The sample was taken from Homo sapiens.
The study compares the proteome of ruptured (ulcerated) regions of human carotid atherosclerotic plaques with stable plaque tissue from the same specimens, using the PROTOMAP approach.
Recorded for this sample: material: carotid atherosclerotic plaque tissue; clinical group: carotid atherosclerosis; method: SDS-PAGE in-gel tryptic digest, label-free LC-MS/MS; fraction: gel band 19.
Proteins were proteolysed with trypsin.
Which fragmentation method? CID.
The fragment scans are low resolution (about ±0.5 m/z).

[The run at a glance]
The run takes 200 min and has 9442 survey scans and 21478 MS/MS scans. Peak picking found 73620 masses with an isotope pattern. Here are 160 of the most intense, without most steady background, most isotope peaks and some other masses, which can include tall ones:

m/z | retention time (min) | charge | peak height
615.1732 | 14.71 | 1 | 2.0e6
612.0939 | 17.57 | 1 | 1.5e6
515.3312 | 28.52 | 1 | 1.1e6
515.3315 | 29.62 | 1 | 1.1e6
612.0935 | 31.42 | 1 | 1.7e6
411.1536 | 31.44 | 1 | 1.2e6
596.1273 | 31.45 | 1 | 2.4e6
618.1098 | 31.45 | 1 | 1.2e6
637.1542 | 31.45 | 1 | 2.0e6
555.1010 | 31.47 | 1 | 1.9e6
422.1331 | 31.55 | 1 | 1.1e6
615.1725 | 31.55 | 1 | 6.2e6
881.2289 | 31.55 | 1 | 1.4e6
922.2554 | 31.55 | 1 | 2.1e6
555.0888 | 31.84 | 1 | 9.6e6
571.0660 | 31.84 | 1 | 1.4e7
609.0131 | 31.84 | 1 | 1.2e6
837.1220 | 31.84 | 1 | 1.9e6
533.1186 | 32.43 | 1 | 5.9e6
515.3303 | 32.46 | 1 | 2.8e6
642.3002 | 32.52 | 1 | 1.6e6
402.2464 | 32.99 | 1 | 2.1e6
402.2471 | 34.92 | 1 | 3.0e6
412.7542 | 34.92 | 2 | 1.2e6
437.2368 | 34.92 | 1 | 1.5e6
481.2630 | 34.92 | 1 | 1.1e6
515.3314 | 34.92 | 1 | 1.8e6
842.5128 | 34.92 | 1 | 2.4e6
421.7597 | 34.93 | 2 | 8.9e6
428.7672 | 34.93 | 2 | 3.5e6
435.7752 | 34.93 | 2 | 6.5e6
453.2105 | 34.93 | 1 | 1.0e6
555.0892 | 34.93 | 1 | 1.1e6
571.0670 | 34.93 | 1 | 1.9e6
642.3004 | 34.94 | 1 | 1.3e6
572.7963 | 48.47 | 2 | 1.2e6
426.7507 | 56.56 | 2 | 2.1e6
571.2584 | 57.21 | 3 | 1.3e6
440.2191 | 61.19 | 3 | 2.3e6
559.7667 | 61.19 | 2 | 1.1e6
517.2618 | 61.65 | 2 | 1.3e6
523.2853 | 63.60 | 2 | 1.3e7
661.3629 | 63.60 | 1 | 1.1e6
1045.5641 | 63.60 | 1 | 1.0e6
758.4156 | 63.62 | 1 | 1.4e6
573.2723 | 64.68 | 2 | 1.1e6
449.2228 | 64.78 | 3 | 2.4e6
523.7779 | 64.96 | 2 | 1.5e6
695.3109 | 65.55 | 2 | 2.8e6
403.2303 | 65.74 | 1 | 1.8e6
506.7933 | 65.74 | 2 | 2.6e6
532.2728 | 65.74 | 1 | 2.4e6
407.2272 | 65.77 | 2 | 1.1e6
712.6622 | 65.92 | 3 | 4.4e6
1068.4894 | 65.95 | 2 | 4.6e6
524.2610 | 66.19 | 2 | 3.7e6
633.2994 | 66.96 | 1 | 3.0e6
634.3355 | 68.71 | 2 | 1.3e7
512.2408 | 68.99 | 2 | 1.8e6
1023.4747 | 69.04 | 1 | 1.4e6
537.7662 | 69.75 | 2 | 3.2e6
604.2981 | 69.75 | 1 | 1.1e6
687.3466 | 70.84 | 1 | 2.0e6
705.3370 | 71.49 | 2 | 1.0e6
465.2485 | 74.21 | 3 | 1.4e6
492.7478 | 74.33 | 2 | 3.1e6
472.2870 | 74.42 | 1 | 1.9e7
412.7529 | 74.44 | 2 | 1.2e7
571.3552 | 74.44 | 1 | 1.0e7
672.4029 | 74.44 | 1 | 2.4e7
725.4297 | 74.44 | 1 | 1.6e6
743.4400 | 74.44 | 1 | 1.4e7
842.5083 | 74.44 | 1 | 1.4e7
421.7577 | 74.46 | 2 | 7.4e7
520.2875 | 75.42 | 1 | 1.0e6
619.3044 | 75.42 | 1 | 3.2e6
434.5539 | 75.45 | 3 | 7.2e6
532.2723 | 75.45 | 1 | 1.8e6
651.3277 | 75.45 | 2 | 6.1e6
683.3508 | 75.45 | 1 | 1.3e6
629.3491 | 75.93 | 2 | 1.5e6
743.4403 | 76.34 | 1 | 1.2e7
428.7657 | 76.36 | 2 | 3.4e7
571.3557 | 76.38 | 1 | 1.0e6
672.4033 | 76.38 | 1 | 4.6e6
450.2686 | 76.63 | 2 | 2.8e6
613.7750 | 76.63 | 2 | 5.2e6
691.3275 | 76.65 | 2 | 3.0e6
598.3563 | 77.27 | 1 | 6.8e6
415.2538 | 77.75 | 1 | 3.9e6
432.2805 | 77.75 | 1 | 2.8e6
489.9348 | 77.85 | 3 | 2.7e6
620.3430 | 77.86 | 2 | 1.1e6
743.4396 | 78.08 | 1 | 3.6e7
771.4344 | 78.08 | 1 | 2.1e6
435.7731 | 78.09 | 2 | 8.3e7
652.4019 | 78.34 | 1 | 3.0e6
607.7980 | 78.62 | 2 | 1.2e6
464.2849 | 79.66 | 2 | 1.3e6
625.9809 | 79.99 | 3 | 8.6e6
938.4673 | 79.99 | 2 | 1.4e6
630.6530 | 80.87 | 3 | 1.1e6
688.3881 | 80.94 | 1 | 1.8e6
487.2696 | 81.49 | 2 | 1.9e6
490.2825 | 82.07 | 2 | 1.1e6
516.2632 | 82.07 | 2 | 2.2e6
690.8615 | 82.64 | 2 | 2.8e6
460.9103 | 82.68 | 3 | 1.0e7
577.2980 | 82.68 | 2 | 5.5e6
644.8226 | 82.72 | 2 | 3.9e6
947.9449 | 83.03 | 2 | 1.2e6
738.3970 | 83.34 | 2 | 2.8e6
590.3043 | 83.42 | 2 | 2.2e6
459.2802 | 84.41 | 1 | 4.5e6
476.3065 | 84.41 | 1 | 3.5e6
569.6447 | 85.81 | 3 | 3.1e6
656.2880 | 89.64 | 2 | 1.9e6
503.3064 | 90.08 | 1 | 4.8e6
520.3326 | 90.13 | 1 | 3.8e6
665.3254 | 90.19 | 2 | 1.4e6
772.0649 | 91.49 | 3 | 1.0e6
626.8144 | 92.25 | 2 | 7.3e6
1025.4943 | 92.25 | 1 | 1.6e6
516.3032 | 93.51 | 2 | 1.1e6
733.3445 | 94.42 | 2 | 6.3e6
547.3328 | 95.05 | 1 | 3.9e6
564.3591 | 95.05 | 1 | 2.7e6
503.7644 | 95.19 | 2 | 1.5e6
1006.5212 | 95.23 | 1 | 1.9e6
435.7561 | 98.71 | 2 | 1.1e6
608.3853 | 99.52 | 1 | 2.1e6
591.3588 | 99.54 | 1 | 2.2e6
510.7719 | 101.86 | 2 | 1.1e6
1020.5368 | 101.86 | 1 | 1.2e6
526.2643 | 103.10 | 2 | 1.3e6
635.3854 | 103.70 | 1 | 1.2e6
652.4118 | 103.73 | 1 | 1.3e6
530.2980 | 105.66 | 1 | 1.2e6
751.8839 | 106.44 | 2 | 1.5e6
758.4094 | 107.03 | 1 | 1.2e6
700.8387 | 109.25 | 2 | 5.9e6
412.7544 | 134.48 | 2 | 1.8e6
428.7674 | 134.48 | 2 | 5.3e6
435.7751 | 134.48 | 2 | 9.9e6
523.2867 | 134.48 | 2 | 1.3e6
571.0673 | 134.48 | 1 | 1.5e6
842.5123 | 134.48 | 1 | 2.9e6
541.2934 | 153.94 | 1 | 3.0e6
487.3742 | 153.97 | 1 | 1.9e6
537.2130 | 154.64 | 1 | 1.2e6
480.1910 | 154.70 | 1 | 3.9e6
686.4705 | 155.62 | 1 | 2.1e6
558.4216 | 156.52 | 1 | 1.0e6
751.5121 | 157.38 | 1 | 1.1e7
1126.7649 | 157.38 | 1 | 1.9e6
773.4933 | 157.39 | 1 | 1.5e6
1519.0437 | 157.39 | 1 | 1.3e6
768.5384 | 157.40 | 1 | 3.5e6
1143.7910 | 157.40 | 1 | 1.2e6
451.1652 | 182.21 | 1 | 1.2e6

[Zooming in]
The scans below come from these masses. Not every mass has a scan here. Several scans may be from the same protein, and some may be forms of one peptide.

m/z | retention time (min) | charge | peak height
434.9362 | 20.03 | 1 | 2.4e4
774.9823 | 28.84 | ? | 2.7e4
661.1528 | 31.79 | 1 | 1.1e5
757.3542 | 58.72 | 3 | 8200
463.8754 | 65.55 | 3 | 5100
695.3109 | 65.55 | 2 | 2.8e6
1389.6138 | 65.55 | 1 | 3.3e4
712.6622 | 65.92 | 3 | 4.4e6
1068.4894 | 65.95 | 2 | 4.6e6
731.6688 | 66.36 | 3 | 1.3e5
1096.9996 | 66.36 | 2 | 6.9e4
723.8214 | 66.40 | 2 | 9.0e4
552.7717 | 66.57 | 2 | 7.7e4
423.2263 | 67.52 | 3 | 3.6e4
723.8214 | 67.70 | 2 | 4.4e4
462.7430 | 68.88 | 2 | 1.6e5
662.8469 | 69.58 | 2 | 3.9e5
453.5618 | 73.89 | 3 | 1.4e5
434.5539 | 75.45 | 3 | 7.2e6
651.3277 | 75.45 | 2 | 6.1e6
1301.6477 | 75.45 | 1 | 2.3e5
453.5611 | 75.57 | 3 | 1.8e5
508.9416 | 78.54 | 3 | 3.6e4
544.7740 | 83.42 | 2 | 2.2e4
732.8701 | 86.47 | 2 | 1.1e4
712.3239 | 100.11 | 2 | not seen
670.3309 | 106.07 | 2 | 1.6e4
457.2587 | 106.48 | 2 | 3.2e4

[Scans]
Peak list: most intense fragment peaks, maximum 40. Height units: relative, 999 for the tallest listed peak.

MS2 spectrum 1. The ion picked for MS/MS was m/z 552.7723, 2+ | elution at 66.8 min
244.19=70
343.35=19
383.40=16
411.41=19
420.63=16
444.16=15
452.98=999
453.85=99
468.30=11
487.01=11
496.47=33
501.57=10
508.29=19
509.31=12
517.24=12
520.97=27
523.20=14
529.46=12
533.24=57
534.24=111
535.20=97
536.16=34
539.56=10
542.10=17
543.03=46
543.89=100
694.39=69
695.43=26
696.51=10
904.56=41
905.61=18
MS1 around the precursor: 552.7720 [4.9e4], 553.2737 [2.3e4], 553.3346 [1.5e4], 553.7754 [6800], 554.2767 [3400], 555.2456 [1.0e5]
Marked peaks: 694.39 is y5 | 904.56 is y7 | 452.98 is y7²⁺ | 496.47 is y8²⁺ | 543.89 is p-H2O²⁺ | 695.43 is y5 iso1 | 905.61 is y7 iso1
Peptide: LSPLGEE[Carbamidomethyl]M[Oxidation]R, toss-up / LSPLGE[Carbamidomethyl]EM[Oxidation]R, long shot
These differ only in where the modification sits.
Source protein: Apolipoprotein A-I (APOA1, P02647), if the peptide is right

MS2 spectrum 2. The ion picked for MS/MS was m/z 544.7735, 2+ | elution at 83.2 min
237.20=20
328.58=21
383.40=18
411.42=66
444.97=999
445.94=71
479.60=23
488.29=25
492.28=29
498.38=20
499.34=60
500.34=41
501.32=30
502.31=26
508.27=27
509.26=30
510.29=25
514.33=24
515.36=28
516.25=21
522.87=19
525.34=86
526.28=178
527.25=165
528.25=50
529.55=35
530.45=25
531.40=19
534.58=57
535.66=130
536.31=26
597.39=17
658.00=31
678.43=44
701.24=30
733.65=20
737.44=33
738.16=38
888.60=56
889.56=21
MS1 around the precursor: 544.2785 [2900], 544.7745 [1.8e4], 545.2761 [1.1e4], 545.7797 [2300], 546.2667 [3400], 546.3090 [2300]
Marked peaks: 492.28 is y3 | 678.43 is y5 | 888.60 is y7 | 444.97 is y7²⁺ | 411.42 is b4 | 597.39 is b6 | 535.66 is p-H2O²⁺ | 889.56 is y7 iso1
Peptide: LSPLGEE[Carbamidomethyl]MR, long shot / LSPLGEEM[Carbamidomethyl]R, long shot
These differ only in where the modification sits.
Source protein: Apolipoprotein A-I (APOA1, P02647), if the peptide is right

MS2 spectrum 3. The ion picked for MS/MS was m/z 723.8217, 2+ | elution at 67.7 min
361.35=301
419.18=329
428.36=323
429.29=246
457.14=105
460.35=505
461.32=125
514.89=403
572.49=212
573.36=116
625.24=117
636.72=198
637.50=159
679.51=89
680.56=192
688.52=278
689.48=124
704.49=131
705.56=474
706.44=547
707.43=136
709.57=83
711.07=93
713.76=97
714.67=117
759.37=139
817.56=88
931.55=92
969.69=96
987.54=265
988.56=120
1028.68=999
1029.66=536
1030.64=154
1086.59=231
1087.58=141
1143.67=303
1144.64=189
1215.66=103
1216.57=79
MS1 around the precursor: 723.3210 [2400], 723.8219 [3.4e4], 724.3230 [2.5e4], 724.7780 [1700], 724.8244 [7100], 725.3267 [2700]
Marked peaks: 361.35 is y2 | 460.35 is y3 | 688.52 is y5 | 817.56 is y6 | 931.55 is y7 | 1028.68 is y8 | 514.89 is y8²⁺ | 1143.67 is y9 | 572.49 is y9²⁺ | 680.56 is y11²⁺ | 419.18 is b4 | 759.37 is b7 | 987.54 is b9 | 1086.59 is b10 | 461.32 is y3 iso1 | 689.48 is y5 iso1 | 988.56 is b9 iso1 | 1029.66 is y8 iso1 | 1087.58 is b10 iso1 | 1144.64 is y9 iso1
Peptide: SSEDPNEDIVE[Carbamidomethyl]R, likely
Source protein: Immunoglobulin J chain (JCHAIN, P01591), if the peptide is right

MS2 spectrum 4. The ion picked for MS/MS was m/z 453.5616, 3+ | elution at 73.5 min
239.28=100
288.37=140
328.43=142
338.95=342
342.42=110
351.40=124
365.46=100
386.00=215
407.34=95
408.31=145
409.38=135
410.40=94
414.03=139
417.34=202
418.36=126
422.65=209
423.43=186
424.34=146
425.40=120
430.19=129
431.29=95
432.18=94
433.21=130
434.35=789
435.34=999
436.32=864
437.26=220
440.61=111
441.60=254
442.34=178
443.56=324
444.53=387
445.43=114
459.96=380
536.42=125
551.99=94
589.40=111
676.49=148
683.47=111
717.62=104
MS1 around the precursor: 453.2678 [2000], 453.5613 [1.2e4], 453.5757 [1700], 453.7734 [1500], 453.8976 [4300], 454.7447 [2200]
Marked peaks: 288.37 is y2 | 417.34 is y3 | 589.40 is y4 | 676.49 is y5 | 338.95 is y5²⁺ | 239.28 is b2 | 683.47 is b6 | 342.42 is b6²⁺ | 386.00 is b7²⁺ | 536.42 is b9²⁺
Peptide: THLAPYSD[Carbamidomethyl]ELR, toss-up / THLAPYSDE[Carbamidomethyl]LR, long shot
These differ only in where the modification sits.
Source protein: Apolipoprotein A-I (APOA1, P02647), if the peptide is right

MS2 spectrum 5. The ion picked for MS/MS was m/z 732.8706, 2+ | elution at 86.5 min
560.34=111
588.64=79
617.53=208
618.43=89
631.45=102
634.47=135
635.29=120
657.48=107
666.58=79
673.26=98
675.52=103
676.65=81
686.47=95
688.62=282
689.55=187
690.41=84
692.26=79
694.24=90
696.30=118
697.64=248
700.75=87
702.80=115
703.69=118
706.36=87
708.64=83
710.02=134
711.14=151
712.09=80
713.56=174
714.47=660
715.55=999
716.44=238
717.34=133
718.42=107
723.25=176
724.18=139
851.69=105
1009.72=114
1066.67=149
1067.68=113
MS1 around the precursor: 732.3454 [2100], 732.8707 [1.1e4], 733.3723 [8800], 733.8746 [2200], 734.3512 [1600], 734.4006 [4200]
Marked peaks: 560.34 is y4 | 617.53 is y5 | 688.62 is y6 | 851.69 is y7 | 1066.67 is y9 | 618.43 is y5 iso1 | 1067.68 is y9 iso1
Peptide: LGEVNTYAGD[Carbamidomethyl]LQK, long shot
Source protein: Apolipoprotein A-IV (APOA4, P06727), if the peptide is right

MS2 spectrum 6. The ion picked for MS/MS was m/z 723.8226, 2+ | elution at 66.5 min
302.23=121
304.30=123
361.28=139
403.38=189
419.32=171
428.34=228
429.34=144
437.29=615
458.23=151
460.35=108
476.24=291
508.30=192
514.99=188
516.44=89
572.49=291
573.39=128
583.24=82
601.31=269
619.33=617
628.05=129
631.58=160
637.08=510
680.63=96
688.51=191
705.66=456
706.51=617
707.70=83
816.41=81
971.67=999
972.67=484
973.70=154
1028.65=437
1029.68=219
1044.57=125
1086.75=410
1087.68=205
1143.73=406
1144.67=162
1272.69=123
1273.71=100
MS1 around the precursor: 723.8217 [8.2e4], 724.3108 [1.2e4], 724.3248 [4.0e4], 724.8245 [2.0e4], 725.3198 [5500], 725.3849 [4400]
Marked peaks: 304.30 is y2 | 403.38 is y3 | 516.44 is y4 | 631.58 is y5 | 971.67 is y8 | 1086.75 is y9 | 637.08 is y10²⁺ | 680.63 is y11²⁺ | 361.28 is b3 | 476.24 is b4 | 816.41 is b7 | 1044.57 is b9 | 1143.73 is b10 | 458.23 is b4-H2O | 1272.69 is y10 or b11 | 972.67 is y8 iso1 | 1087.68 is y9 iso1 | 1144.67 is b10 iso1
Peptide: SSE[Carbamidomethyl]DPNEDIVER, toss-up / SSEDPNEDIVE[Carbamidomethyl]R, long shot / SSED[Carbamidomethyl]PNEDIVER, long shot / SSEDPNE[Carbamidomethyl]DIVER, long shot
These differ only in where the modification sits.
Source protein: Immunoglobulin J chain (JCHAIN, P01591), if the peptide is right

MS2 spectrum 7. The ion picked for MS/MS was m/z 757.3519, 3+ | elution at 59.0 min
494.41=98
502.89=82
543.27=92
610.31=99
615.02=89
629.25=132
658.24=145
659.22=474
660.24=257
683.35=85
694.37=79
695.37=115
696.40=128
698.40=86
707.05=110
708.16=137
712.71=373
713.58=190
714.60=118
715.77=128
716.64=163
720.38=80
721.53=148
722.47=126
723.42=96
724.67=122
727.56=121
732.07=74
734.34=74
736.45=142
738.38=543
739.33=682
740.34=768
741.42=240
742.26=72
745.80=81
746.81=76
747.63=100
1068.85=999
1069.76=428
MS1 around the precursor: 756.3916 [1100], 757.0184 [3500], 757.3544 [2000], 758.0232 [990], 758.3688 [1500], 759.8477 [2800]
Marked peaks: no ion series assigned
Peptide: unknown

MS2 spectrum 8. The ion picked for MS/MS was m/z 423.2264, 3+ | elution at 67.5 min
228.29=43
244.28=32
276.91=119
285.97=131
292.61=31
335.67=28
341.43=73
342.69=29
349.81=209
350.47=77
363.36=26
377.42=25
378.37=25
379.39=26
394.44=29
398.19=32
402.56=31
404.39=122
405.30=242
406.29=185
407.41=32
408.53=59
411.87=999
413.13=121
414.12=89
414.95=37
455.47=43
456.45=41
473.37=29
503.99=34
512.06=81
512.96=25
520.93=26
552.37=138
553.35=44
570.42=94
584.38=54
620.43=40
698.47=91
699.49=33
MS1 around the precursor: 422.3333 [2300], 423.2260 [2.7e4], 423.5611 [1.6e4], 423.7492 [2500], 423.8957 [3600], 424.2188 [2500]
Marked peaks: 584.38 is y6 | 413.13 is y9²⁺ | 570.42 is y12²⁺ | 342.69 is b8²⁺ | 552.37 is b13-H2O²⁺ | 404.39 is y13³⁺ or y9-H2O²⁺
Peptide: GAKGEAGLEGPPGK, near certain
Source protein: Collagen alpha-1(V) chain (COL5A1, P20908)

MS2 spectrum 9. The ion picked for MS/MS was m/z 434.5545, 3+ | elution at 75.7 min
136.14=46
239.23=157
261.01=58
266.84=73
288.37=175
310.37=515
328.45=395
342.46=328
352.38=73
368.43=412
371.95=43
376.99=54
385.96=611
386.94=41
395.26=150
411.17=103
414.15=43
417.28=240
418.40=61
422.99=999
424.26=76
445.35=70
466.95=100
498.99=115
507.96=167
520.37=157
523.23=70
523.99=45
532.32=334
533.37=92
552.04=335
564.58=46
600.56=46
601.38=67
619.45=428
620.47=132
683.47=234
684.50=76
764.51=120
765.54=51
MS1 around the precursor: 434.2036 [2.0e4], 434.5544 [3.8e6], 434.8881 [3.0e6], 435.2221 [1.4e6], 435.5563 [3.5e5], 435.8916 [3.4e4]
Marked peaks: 288.37 is y2 | 417.28 is y3 | 532.32 is y4 | 266.84 is y4²⁺ | 619.45 is y5 | 310.37 is y5²⁺ | 239.23 is b2 | 352.38 is b3 | 520.37 is b5 | 261.01 is b5²⁺ | 683.47 is b6 | 342.46 is b6²⁺ | 385.96 is b7²⁺ | 507.96 is b9²⁺ | 564.58 is b10²⁺ | 764.51 is y6-H2O | 466.95 is y8-H2O²⁺ | 376.99 is b7-H2O²⁺ | 498.99 is b9-H2O²⁺ | 395.26 is a4 or y10-H2O³⁺ | 136.14 is imm. Y | 418.40 is y3 iso1 | 533.37 is y4 iso1 | 620.47 is y5 iso1 | 684.50 is b6 iso1 | 765.54 is y6-H2O iso1
Peptide: THLAPYSDELR, near certain
Source protein: Apolipoprotein A-I (APOA1, P02647)

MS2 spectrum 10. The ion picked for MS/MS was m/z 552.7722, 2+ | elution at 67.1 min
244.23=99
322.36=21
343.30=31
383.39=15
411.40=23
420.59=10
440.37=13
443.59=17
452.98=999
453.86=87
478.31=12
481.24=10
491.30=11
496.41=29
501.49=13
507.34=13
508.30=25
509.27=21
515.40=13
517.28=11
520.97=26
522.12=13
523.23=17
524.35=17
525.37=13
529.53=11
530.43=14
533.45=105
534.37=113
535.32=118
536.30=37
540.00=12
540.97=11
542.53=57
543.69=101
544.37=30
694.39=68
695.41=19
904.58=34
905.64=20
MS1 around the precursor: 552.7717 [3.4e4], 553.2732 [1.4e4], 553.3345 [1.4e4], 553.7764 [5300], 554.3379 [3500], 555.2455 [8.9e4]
Marked peaks: 322.36 is y2 | 508.30 is y3 | 694.39 is y5 | 904.58 is y7 | 452.98 is y7²⁺ | 496.41 is y8²⁺ | 411.40 is b4 | 543.69 is p-H2O²⁺ | 695.41 is y5 iso1 | 905.64 is y7 iso1
Peptide: LSPLGEE[Carbamidomethyl]M[Oxidation]R, toss-up
Source protein: Apolipoprotein A-I (APOA1, P02647), if the peptide is right

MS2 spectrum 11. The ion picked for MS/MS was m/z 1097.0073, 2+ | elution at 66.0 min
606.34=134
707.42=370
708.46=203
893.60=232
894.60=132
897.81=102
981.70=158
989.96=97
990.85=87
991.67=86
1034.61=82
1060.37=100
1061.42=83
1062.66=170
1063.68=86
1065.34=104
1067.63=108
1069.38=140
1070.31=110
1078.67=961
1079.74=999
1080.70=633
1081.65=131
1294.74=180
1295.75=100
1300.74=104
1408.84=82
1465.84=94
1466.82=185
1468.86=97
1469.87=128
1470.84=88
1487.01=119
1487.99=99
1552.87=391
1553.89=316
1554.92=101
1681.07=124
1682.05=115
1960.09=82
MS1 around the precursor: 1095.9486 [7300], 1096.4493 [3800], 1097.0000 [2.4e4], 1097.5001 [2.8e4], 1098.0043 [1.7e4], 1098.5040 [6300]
Marked peaks: 606.34 is y5 | 707.42 is y6 | 893.60 is y8 | 1079.74 is y9 | 1294.74 is y11 | 1408.84 is y12 | 1465.84 is y13 | 1552.87 is y14 | 1681.07 is y15 | 897.81 is y16²⁺ | 1300.74 is b12 | 1487.01 is b14 | 1960.09 is b18 | 1062.66 is y9-NH3 | 1468.86 is b14-H2O | 1469.87 is b14-NH3 | 708.46 is y6 iso1 | 894.60 is y8 iso1 | 1063.68 is y9-NH3 iso1 | 1080.70 is y9 iso1 | 1295.75 is y11 iso1 | 1470.84 is b14-NH3 iso1 | 1487.99 is b14 iso1 | 1553.89 is y14 iso1 | 1682.05 is y15 iso1
Peptide: VDNALQSGNSQE[Carbamidomethyl]SVTEQDSK, very likely
Source protein: Immunoglobulin kappa light chain (P0DOX7) (or a close relative)

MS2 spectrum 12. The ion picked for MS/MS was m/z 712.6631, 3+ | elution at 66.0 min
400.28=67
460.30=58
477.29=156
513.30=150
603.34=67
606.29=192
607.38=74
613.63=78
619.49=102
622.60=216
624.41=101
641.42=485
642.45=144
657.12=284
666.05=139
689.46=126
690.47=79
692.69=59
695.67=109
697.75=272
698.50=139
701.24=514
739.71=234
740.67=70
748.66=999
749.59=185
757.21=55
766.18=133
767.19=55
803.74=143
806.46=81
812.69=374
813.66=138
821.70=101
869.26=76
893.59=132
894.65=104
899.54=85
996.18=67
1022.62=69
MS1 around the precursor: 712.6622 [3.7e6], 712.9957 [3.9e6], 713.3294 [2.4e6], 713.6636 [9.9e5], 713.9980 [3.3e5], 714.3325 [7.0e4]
Against scan 11, the neutral mass is about 57.03 Da lighter. Recurring here: that scan's y5 and y8. Moved by the same mass, divided by the ion's charge: that scan's y9 to 1022.62, y16²⁺ to 869.26.
Marked peaks: 477.29 is y4 | 606.29 is y5 | 806.46 is y7 | 893.59 is y8 | 1022.62 is y9 | 619.49 is y11²⁺ | 748.66 is y14²⁺ | 812.69 is y15²⁺ | 869.26 is y16²⁺ | 400.28 is b4 | 513.30 is b5 | 641.42 is b6 | 899.54 is b9 | 622.60 is b12²⁺ | 666.05 is b13²⁺ | 766.18 is b15²⁺ | 460.30 is y4-NH3 | 689.46 is y6-H2O | 624.41 is b6-NH3 | 607.38 is y5 iso1 | 642.45 is b6 iso1
Peptide: VDNALQSGNSQESVTEQDSK, very likely
Source protein: Immunoglobulin kappa light chain (P0DOX7) (or a close relative)

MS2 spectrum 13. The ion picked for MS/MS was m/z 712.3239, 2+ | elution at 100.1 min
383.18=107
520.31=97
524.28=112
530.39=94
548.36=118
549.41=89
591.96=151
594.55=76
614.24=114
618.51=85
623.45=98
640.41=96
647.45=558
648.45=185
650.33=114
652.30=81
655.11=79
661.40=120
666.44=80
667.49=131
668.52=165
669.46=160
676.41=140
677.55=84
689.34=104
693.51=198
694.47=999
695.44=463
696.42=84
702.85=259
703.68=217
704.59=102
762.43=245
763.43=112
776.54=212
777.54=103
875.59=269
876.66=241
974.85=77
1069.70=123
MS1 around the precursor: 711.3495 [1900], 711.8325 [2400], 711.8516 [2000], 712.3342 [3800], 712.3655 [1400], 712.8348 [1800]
Marked peaks: no ion series assigned
Peptide: no confident match

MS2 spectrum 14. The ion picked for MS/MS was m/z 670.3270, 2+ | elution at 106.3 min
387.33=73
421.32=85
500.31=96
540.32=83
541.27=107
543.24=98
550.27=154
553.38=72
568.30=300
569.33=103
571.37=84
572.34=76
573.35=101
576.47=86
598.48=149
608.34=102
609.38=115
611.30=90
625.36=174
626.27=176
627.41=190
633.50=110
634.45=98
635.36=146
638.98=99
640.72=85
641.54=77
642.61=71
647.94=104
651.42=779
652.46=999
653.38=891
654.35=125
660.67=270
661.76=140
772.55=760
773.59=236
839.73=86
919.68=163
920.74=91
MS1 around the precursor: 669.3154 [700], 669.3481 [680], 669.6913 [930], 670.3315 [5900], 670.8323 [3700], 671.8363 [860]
Marked peaks: 576.47 is y6 | 772.55 is y8 | 919.68 is y9 | 598.48 is y11²⁺ | 421.32 is b4 | 568.30 is b5 | 387.33 is y4-NH3 | 550.27 is b5-H2O | 540.32 is a5 | 569.33 is b5 iso1 | 773.59 is y8 iso1 | 920.74 is y9 iso1
Peptide: GSFEFPVGDAVSK, very likely
Source protein: Complement C4-B (C4B, P0C0L5) (or a close relative)

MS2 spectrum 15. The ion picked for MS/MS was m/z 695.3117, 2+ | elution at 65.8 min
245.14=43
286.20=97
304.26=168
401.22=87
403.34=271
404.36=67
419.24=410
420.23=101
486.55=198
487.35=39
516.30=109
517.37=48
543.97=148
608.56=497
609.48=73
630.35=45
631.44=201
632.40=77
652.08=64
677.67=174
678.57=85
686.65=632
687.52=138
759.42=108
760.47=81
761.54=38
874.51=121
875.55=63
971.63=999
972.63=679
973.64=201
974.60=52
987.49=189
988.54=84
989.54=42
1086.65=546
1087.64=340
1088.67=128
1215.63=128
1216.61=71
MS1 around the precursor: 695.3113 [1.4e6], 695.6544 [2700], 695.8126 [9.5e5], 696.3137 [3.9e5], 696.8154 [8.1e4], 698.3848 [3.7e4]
Marked peaks: 403.34 is y3 | 631.44 is y5 | 760.47 is y6 | 874.51 is y7 | 971.63 is y8 | 486.55 is y8²⁺ | 1086.65 is y9 | 543.97 is y9²⁺ | 608.56 is y10²⁺ | 652.08 is y11²⁺ | 419.24 is b4 | 516.30 is b5 | 630.35 is b6 | 759.42 is b7 | 987.49 is b9 | 286.20 is b3-H2O | 401.22 is b4-H2O | 304.26 is b3 or y2 | 1215.63 is y10 or b11 | 686.65 is p-H2O²⁺ | 404.36 is y3 iso1 | 420.23 is b4 iso1 | 517.37 is b5 iso1 | 632.40 is y5 iso1 | 761.54 is y6 iso1 | 875.55 is y7 iso1 | 972.63 is y8 iso1 | 988.54 is b9 iso1 | 1087.64 is y9 iso1
Peptide: SSEDPNEDIVER, near certain
Source protein: Immunoglobulin J chain (JCHAIN, P01591)

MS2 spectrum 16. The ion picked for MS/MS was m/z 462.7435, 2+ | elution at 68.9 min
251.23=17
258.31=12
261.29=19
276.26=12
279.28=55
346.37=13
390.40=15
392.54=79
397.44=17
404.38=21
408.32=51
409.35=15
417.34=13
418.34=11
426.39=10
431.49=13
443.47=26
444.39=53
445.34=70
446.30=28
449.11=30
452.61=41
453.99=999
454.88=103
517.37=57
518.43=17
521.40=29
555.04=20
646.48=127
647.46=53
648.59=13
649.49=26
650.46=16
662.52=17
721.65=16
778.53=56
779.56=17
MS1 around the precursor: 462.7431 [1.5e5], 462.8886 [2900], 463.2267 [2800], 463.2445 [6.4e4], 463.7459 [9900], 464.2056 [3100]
Marked peaks: 517.37 is y4 | 646.48 is y5 | 279.28 is b2 | 408.32 is b3 | 778.53 is b6 | 453.99 is p-H2O²⁺ | 409.35 is b3 iso1 | 647.46 is y5 iso1 | 779.56 is b6 iso1
Peptide: YDEKNKK, very likely
Source protein: Metal transporter CNNM2 (CNNM2, Q9H8M5)

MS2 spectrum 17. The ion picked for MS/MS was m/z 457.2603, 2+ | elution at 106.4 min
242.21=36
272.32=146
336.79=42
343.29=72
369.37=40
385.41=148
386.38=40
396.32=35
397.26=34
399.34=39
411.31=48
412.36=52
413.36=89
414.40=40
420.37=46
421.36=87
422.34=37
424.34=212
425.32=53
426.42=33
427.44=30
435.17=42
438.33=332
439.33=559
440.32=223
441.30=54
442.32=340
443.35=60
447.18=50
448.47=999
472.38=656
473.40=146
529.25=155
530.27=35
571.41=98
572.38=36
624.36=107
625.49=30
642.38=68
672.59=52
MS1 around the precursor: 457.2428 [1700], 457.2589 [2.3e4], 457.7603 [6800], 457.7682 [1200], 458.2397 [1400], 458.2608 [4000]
Marked peaks: 272.32 is y2 | 385.41 is y3 | 529.25 is b6 | 642.38 is b7 | 624.36 is b7-H2O | 448.47 is p-H2O²⁺ | 386.38 is y3 iso1 | 530.27 is b6 iso1 | 625.49 is b7-H2O iso1
Peptide: GGVDVTLPR, long shot / ASLAADIPR, long shot
Different peptides fit this precursor.
Source protein: Neuroblast differentiation-associated protein AHNAK (AHNAK, Q09666), if the peptide is right

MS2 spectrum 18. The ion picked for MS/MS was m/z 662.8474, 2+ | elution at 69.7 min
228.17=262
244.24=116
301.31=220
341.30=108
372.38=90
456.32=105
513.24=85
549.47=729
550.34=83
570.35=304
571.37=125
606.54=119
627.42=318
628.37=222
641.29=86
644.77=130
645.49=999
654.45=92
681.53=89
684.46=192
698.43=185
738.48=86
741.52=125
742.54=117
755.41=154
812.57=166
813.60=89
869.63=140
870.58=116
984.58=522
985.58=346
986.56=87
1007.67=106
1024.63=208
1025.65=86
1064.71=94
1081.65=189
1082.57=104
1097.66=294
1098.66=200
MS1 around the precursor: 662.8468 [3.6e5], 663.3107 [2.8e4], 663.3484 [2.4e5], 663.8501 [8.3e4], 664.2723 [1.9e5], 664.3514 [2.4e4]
Marked peaks: no ion series assigned
Peptide: no peptide assigned

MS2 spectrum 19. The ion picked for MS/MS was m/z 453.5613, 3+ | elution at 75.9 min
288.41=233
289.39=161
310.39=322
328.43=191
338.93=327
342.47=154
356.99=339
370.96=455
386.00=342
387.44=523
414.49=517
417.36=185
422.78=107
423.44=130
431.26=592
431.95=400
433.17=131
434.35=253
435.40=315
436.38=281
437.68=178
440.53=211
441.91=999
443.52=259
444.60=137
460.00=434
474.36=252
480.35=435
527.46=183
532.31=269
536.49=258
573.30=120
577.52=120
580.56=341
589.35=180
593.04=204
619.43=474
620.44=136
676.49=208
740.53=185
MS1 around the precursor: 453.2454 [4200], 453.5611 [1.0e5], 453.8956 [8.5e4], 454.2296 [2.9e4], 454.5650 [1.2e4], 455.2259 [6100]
Marked peaks: no ion series assigned
Peptide: unknown

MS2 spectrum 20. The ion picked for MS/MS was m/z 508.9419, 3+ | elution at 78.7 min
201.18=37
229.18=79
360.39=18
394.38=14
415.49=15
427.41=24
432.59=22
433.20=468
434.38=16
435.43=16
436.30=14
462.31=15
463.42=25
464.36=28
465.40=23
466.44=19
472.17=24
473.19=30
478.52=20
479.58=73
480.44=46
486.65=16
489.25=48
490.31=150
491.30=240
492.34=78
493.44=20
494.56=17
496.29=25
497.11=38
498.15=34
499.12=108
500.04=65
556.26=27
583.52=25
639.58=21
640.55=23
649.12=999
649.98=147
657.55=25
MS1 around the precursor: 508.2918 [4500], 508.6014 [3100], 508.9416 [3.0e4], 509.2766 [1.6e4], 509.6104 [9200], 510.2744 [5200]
Marked peaks: no ion series assigned
Peptide: none found

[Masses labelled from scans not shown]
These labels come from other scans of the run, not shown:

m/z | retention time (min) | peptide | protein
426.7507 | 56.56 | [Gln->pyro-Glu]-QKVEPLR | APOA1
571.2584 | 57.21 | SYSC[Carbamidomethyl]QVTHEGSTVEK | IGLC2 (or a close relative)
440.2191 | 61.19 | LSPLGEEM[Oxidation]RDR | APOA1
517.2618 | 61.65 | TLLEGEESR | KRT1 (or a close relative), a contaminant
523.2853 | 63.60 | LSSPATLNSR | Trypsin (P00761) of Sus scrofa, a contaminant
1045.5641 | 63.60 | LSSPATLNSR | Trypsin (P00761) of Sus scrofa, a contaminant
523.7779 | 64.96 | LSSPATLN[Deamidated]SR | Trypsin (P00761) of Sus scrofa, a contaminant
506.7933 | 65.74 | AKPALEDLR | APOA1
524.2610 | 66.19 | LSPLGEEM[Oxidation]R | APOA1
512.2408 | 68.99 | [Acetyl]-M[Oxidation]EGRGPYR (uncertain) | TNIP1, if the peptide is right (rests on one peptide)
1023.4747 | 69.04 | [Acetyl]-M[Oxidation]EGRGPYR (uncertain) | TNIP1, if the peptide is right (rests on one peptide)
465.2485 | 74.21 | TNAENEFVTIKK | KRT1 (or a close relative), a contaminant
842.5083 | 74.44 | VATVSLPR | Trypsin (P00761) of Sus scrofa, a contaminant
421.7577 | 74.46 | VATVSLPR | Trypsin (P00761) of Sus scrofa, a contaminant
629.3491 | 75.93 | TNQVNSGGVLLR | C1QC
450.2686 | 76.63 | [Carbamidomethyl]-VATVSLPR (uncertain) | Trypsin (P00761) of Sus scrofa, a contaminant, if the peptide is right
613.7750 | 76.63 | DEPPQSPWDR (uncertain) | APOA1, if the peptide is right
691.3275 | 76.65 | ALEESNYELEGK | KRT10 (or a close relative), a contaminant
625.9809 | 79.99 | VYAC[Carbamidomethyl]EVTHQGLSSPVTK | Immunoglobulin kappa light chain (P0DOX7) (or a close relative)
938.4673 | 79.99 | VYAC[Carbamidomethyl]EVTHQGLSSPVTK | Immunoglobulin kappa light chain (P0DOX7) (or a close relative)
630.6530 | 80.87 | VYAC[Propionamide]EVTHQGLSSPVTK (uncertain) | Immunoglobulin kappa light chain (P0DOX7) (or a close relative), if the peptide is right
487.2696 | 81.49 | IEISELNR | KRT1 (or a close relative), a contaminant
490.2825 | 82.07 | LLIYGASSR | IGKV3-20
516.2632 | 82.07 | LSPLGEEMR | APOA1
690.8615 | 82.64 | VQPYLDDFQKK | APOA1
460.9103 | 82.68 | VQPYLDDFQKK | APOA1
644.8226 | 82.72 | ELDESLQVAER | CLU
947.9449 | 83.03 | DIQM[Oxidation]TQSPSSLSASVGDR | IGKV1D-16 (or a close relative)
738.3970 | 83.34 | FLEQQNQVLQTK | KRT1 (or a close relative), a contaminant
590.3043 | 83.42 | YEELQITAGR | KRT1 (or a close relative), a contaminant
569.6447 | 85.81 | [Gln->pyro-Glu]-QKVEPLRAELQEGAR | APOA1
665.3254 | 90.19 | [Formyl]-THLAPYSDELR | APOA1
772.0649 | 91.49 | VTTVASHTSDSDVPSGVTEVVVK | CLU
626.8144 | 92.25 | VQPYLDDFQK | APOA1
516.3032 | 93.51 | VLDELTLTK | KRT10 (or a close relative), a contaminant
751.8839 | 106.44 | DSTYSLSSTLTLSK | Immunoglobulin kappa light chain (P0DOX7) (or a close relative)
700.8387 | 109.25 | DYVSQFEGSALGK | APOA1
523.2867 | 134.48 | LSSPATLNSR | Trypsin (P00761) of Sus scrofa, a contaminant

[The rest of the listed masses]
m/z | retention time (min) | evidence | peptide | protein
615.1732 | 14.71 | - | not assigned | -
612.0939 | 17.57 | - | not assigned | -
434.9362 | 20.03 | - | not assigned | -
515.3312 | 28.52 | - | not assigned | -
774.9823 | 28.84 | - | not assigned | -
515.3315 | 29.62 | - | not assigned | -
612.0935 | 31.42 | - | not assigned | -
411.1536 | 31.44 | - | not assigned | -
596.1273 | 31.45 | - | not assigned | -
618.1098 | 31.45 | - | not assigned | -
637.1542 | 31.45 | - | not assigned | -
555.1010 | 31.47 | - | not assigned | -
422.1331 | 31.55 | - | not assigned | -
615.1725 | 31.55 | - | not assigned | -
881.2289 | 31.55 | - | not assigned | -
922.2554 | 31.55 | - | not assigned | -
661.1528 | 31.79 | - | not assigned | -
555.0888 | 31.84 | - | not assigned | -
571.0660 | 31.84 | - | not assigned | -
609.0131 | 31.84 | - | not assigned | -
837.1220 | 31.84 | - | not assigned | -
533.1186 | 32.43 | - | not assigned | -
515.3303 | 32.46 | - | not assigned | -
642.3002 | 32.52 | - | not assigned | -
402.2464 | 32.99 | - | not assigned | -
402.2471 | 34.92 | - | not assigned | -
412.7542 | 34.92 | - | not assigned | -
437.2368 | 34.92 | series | likely a PEG-type polymer or detergent, in a series 44.026 Da apart in neutral mass | -
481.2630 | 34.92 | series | likely a PEG-type polymer or detergent, in a series 44.026 Da apart in neutral mass | -
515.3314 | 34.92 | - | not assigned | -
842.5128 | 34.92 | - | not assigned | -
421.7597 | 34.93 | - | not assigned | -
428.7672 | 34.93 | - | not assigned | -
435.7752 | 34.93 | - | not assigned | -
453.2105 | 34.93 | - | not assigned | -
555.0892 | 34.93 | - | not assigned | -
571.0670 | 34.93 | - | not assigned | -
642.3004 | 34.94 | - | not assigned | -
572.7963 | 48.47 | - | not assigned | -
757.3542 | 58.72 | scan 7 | not assigned | -
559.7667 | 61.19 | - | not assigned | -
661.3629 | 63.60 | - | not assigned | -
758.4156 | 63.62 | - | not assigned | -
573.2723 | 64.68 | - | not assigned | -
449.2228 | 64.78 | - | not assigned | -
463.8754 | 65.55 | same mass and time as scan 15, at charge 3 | SSEDPNEDIVER | JCHAIN
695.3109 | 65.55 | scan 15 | SSEDPNEDIVER | JCHAIN
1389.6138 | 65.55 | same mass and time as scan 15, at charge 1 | SSEDPNEDIVER | JCHAIN
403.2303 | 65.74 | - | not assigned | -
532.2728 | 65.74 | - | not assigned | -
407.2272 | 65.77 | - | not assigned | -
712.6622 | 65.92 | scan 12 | VDNALQSGNSQESVTEQDSK | Immunoglobulin kappa light chain (P0DOX7) (or a close relative)
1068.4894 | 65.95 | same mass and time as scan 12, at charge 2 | VDNALQSGNSQESVTEQDSK | Immunoglobulin kappa light chain (P0DOX7) (or a close relative)
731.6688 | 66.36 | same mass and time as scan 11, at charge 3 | VDNALQSGNSQE[Carbamidomethyl]SVTEQDSK | Immunoglobulin kappa light chain (P0DOX7) (or a close relative)
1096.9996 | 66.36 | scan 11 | VDNALQSGNSQE[Carbamidomethyl]SVTEQDSK | Immunoglobulin kappa light chain (P0DOX7) (or a close relative)
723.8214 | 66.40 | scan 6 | SSE[Carbamidomethyl]DPNEDIVER (only a guess) | JCHAIN, if the peptide is right
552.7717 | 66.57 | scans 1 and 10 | LSPLGEE[Carbamidomethyl]M[Oxidation]R (only a guess) | APOA1, if the peptide is right
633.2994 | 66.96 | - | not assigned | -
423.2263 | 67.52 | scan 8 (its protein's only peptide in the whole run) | GAKGEAGLEGPPGK | COL5A1 (rests on one peptide)
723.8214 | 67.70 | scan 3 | SSEDPNEDIVE[Carbamidomethyl]R (uncertain) | JCHAIN, if the peptide is right
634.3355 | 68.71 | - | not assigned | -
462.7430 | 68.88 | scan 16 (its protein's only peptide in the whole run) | YDEKNKK | CNNM2 (rests on one peptide)
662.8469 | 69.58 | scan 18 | not assigned | -
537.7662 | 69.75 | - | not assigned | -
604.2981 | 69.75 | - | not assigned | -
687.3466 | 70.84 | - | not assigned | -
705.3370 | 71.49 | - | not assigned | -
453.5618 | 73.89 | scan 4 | THLAPYSD[Carbamidomethyl]ELR (only a guess) | APOA1, if the peptide is right
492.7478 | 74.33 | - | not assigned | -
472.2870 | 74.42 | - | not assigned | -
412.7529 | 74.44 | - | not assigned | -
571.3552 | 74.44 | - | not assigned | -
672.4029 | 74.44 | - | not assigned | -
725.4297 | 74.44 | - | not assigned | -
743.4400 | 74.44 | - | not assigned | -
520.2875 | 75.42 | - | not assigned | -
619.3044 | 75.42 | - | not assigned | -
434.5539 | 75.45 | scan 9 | THLAPYSDELR | APOA1
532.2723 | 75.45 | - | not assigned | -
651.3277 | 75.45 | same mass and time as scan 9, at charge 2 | THLAPYSDELR | APOA1
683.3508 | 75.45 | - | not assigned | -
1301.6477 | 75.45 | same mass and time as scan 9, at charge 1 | THLAPYSDELR | APOA1
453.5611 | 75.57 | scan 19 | not assigned | -
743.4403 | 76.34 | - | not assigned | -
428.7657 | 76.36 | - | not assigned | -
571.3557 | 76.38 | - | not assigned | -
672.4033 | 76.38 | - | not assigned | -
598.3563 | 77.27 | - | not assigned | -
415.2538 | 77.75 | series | likely a PEG-type polymer or detergent, in a series 44.026 Da apart in neutral mass | -
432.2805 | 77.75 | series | likely a PEG-type polymer or detergent, in a series 44.026 Da apart in neutral mass | -
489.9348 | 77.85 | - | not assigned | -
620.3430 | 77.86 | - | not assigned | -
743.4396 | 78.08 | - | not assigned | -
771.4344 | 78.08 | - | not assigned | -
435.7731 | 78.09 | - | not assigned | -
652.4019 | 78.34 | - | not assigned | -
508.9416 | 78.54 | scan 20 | not assigned | -
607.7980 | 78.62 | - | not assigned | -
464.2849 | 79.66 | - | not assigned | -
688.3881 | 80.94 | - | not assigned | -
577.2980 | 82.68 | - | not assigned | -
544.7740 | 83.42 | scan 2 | LSPLGEE[Carbamidomethyl]MR (only a guess) | APOA1, if the peptide is right
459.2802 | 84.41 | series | likely a PEG-type polymer or detergent, in a series 44.026 Da apart in neutral mass | -
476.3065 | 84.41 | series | likely a PEG-type polymer or detergent, in a series 44.026 Da apart in neutral mass | -
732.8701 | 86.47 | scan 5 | LGEVNTYAGD[Carbamidomethyl]LQK (only a guess) | APOA4, if the peptide is right
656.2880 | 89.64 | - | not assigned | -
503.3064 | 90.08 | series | likely a PEG-type polymer or detergent, in a series 44.026 Da apart in neutral mass | -
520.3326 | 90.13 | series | likely a PEG-type polymer or detergent, in a series 44.026 Da apart in neutral mass | -
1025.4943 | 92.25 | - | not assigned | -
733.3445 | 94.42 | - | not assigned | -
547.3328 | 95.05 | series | likely a PEG-type polymer or detergent, in a series 44.026 Da apart in neutral mass | -
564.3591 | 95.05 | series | likely a PEG-type polymer or detergent, in a series 44.026 Da apart in neutral mass | -
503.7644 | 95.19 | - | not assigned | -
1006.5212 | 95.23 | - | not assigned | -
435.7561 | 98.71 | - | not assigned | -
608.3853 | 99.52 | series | likely a PEG-type polymer or detergent, in a series 44.026 Da apart in neutral mass | -
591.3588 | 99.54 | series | likely a PEG-type polymer or detergent, in a series 44.026 Da apart in neutral mass | -
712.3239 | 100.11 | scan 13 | not assigned | -
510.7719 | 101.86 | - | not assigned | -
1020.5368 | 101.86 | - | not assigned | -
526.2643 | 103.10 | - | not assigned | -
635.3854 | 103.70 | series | likely a PEG-type polymer or detergent, in a series 44.026 Da apart in neutral mass | -
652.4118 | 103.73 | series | likely a PEG-type polymer or detergent, in a series 44.026 Da apart in neutral mass | -
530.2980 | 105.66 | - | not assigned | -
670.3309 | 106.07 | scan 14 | GSFEFPVGDAVSK | C4B (or a close relative)
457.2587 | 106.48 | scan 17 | GGVDVTLPR (only a guess) | AHNAK, if the peptide is right
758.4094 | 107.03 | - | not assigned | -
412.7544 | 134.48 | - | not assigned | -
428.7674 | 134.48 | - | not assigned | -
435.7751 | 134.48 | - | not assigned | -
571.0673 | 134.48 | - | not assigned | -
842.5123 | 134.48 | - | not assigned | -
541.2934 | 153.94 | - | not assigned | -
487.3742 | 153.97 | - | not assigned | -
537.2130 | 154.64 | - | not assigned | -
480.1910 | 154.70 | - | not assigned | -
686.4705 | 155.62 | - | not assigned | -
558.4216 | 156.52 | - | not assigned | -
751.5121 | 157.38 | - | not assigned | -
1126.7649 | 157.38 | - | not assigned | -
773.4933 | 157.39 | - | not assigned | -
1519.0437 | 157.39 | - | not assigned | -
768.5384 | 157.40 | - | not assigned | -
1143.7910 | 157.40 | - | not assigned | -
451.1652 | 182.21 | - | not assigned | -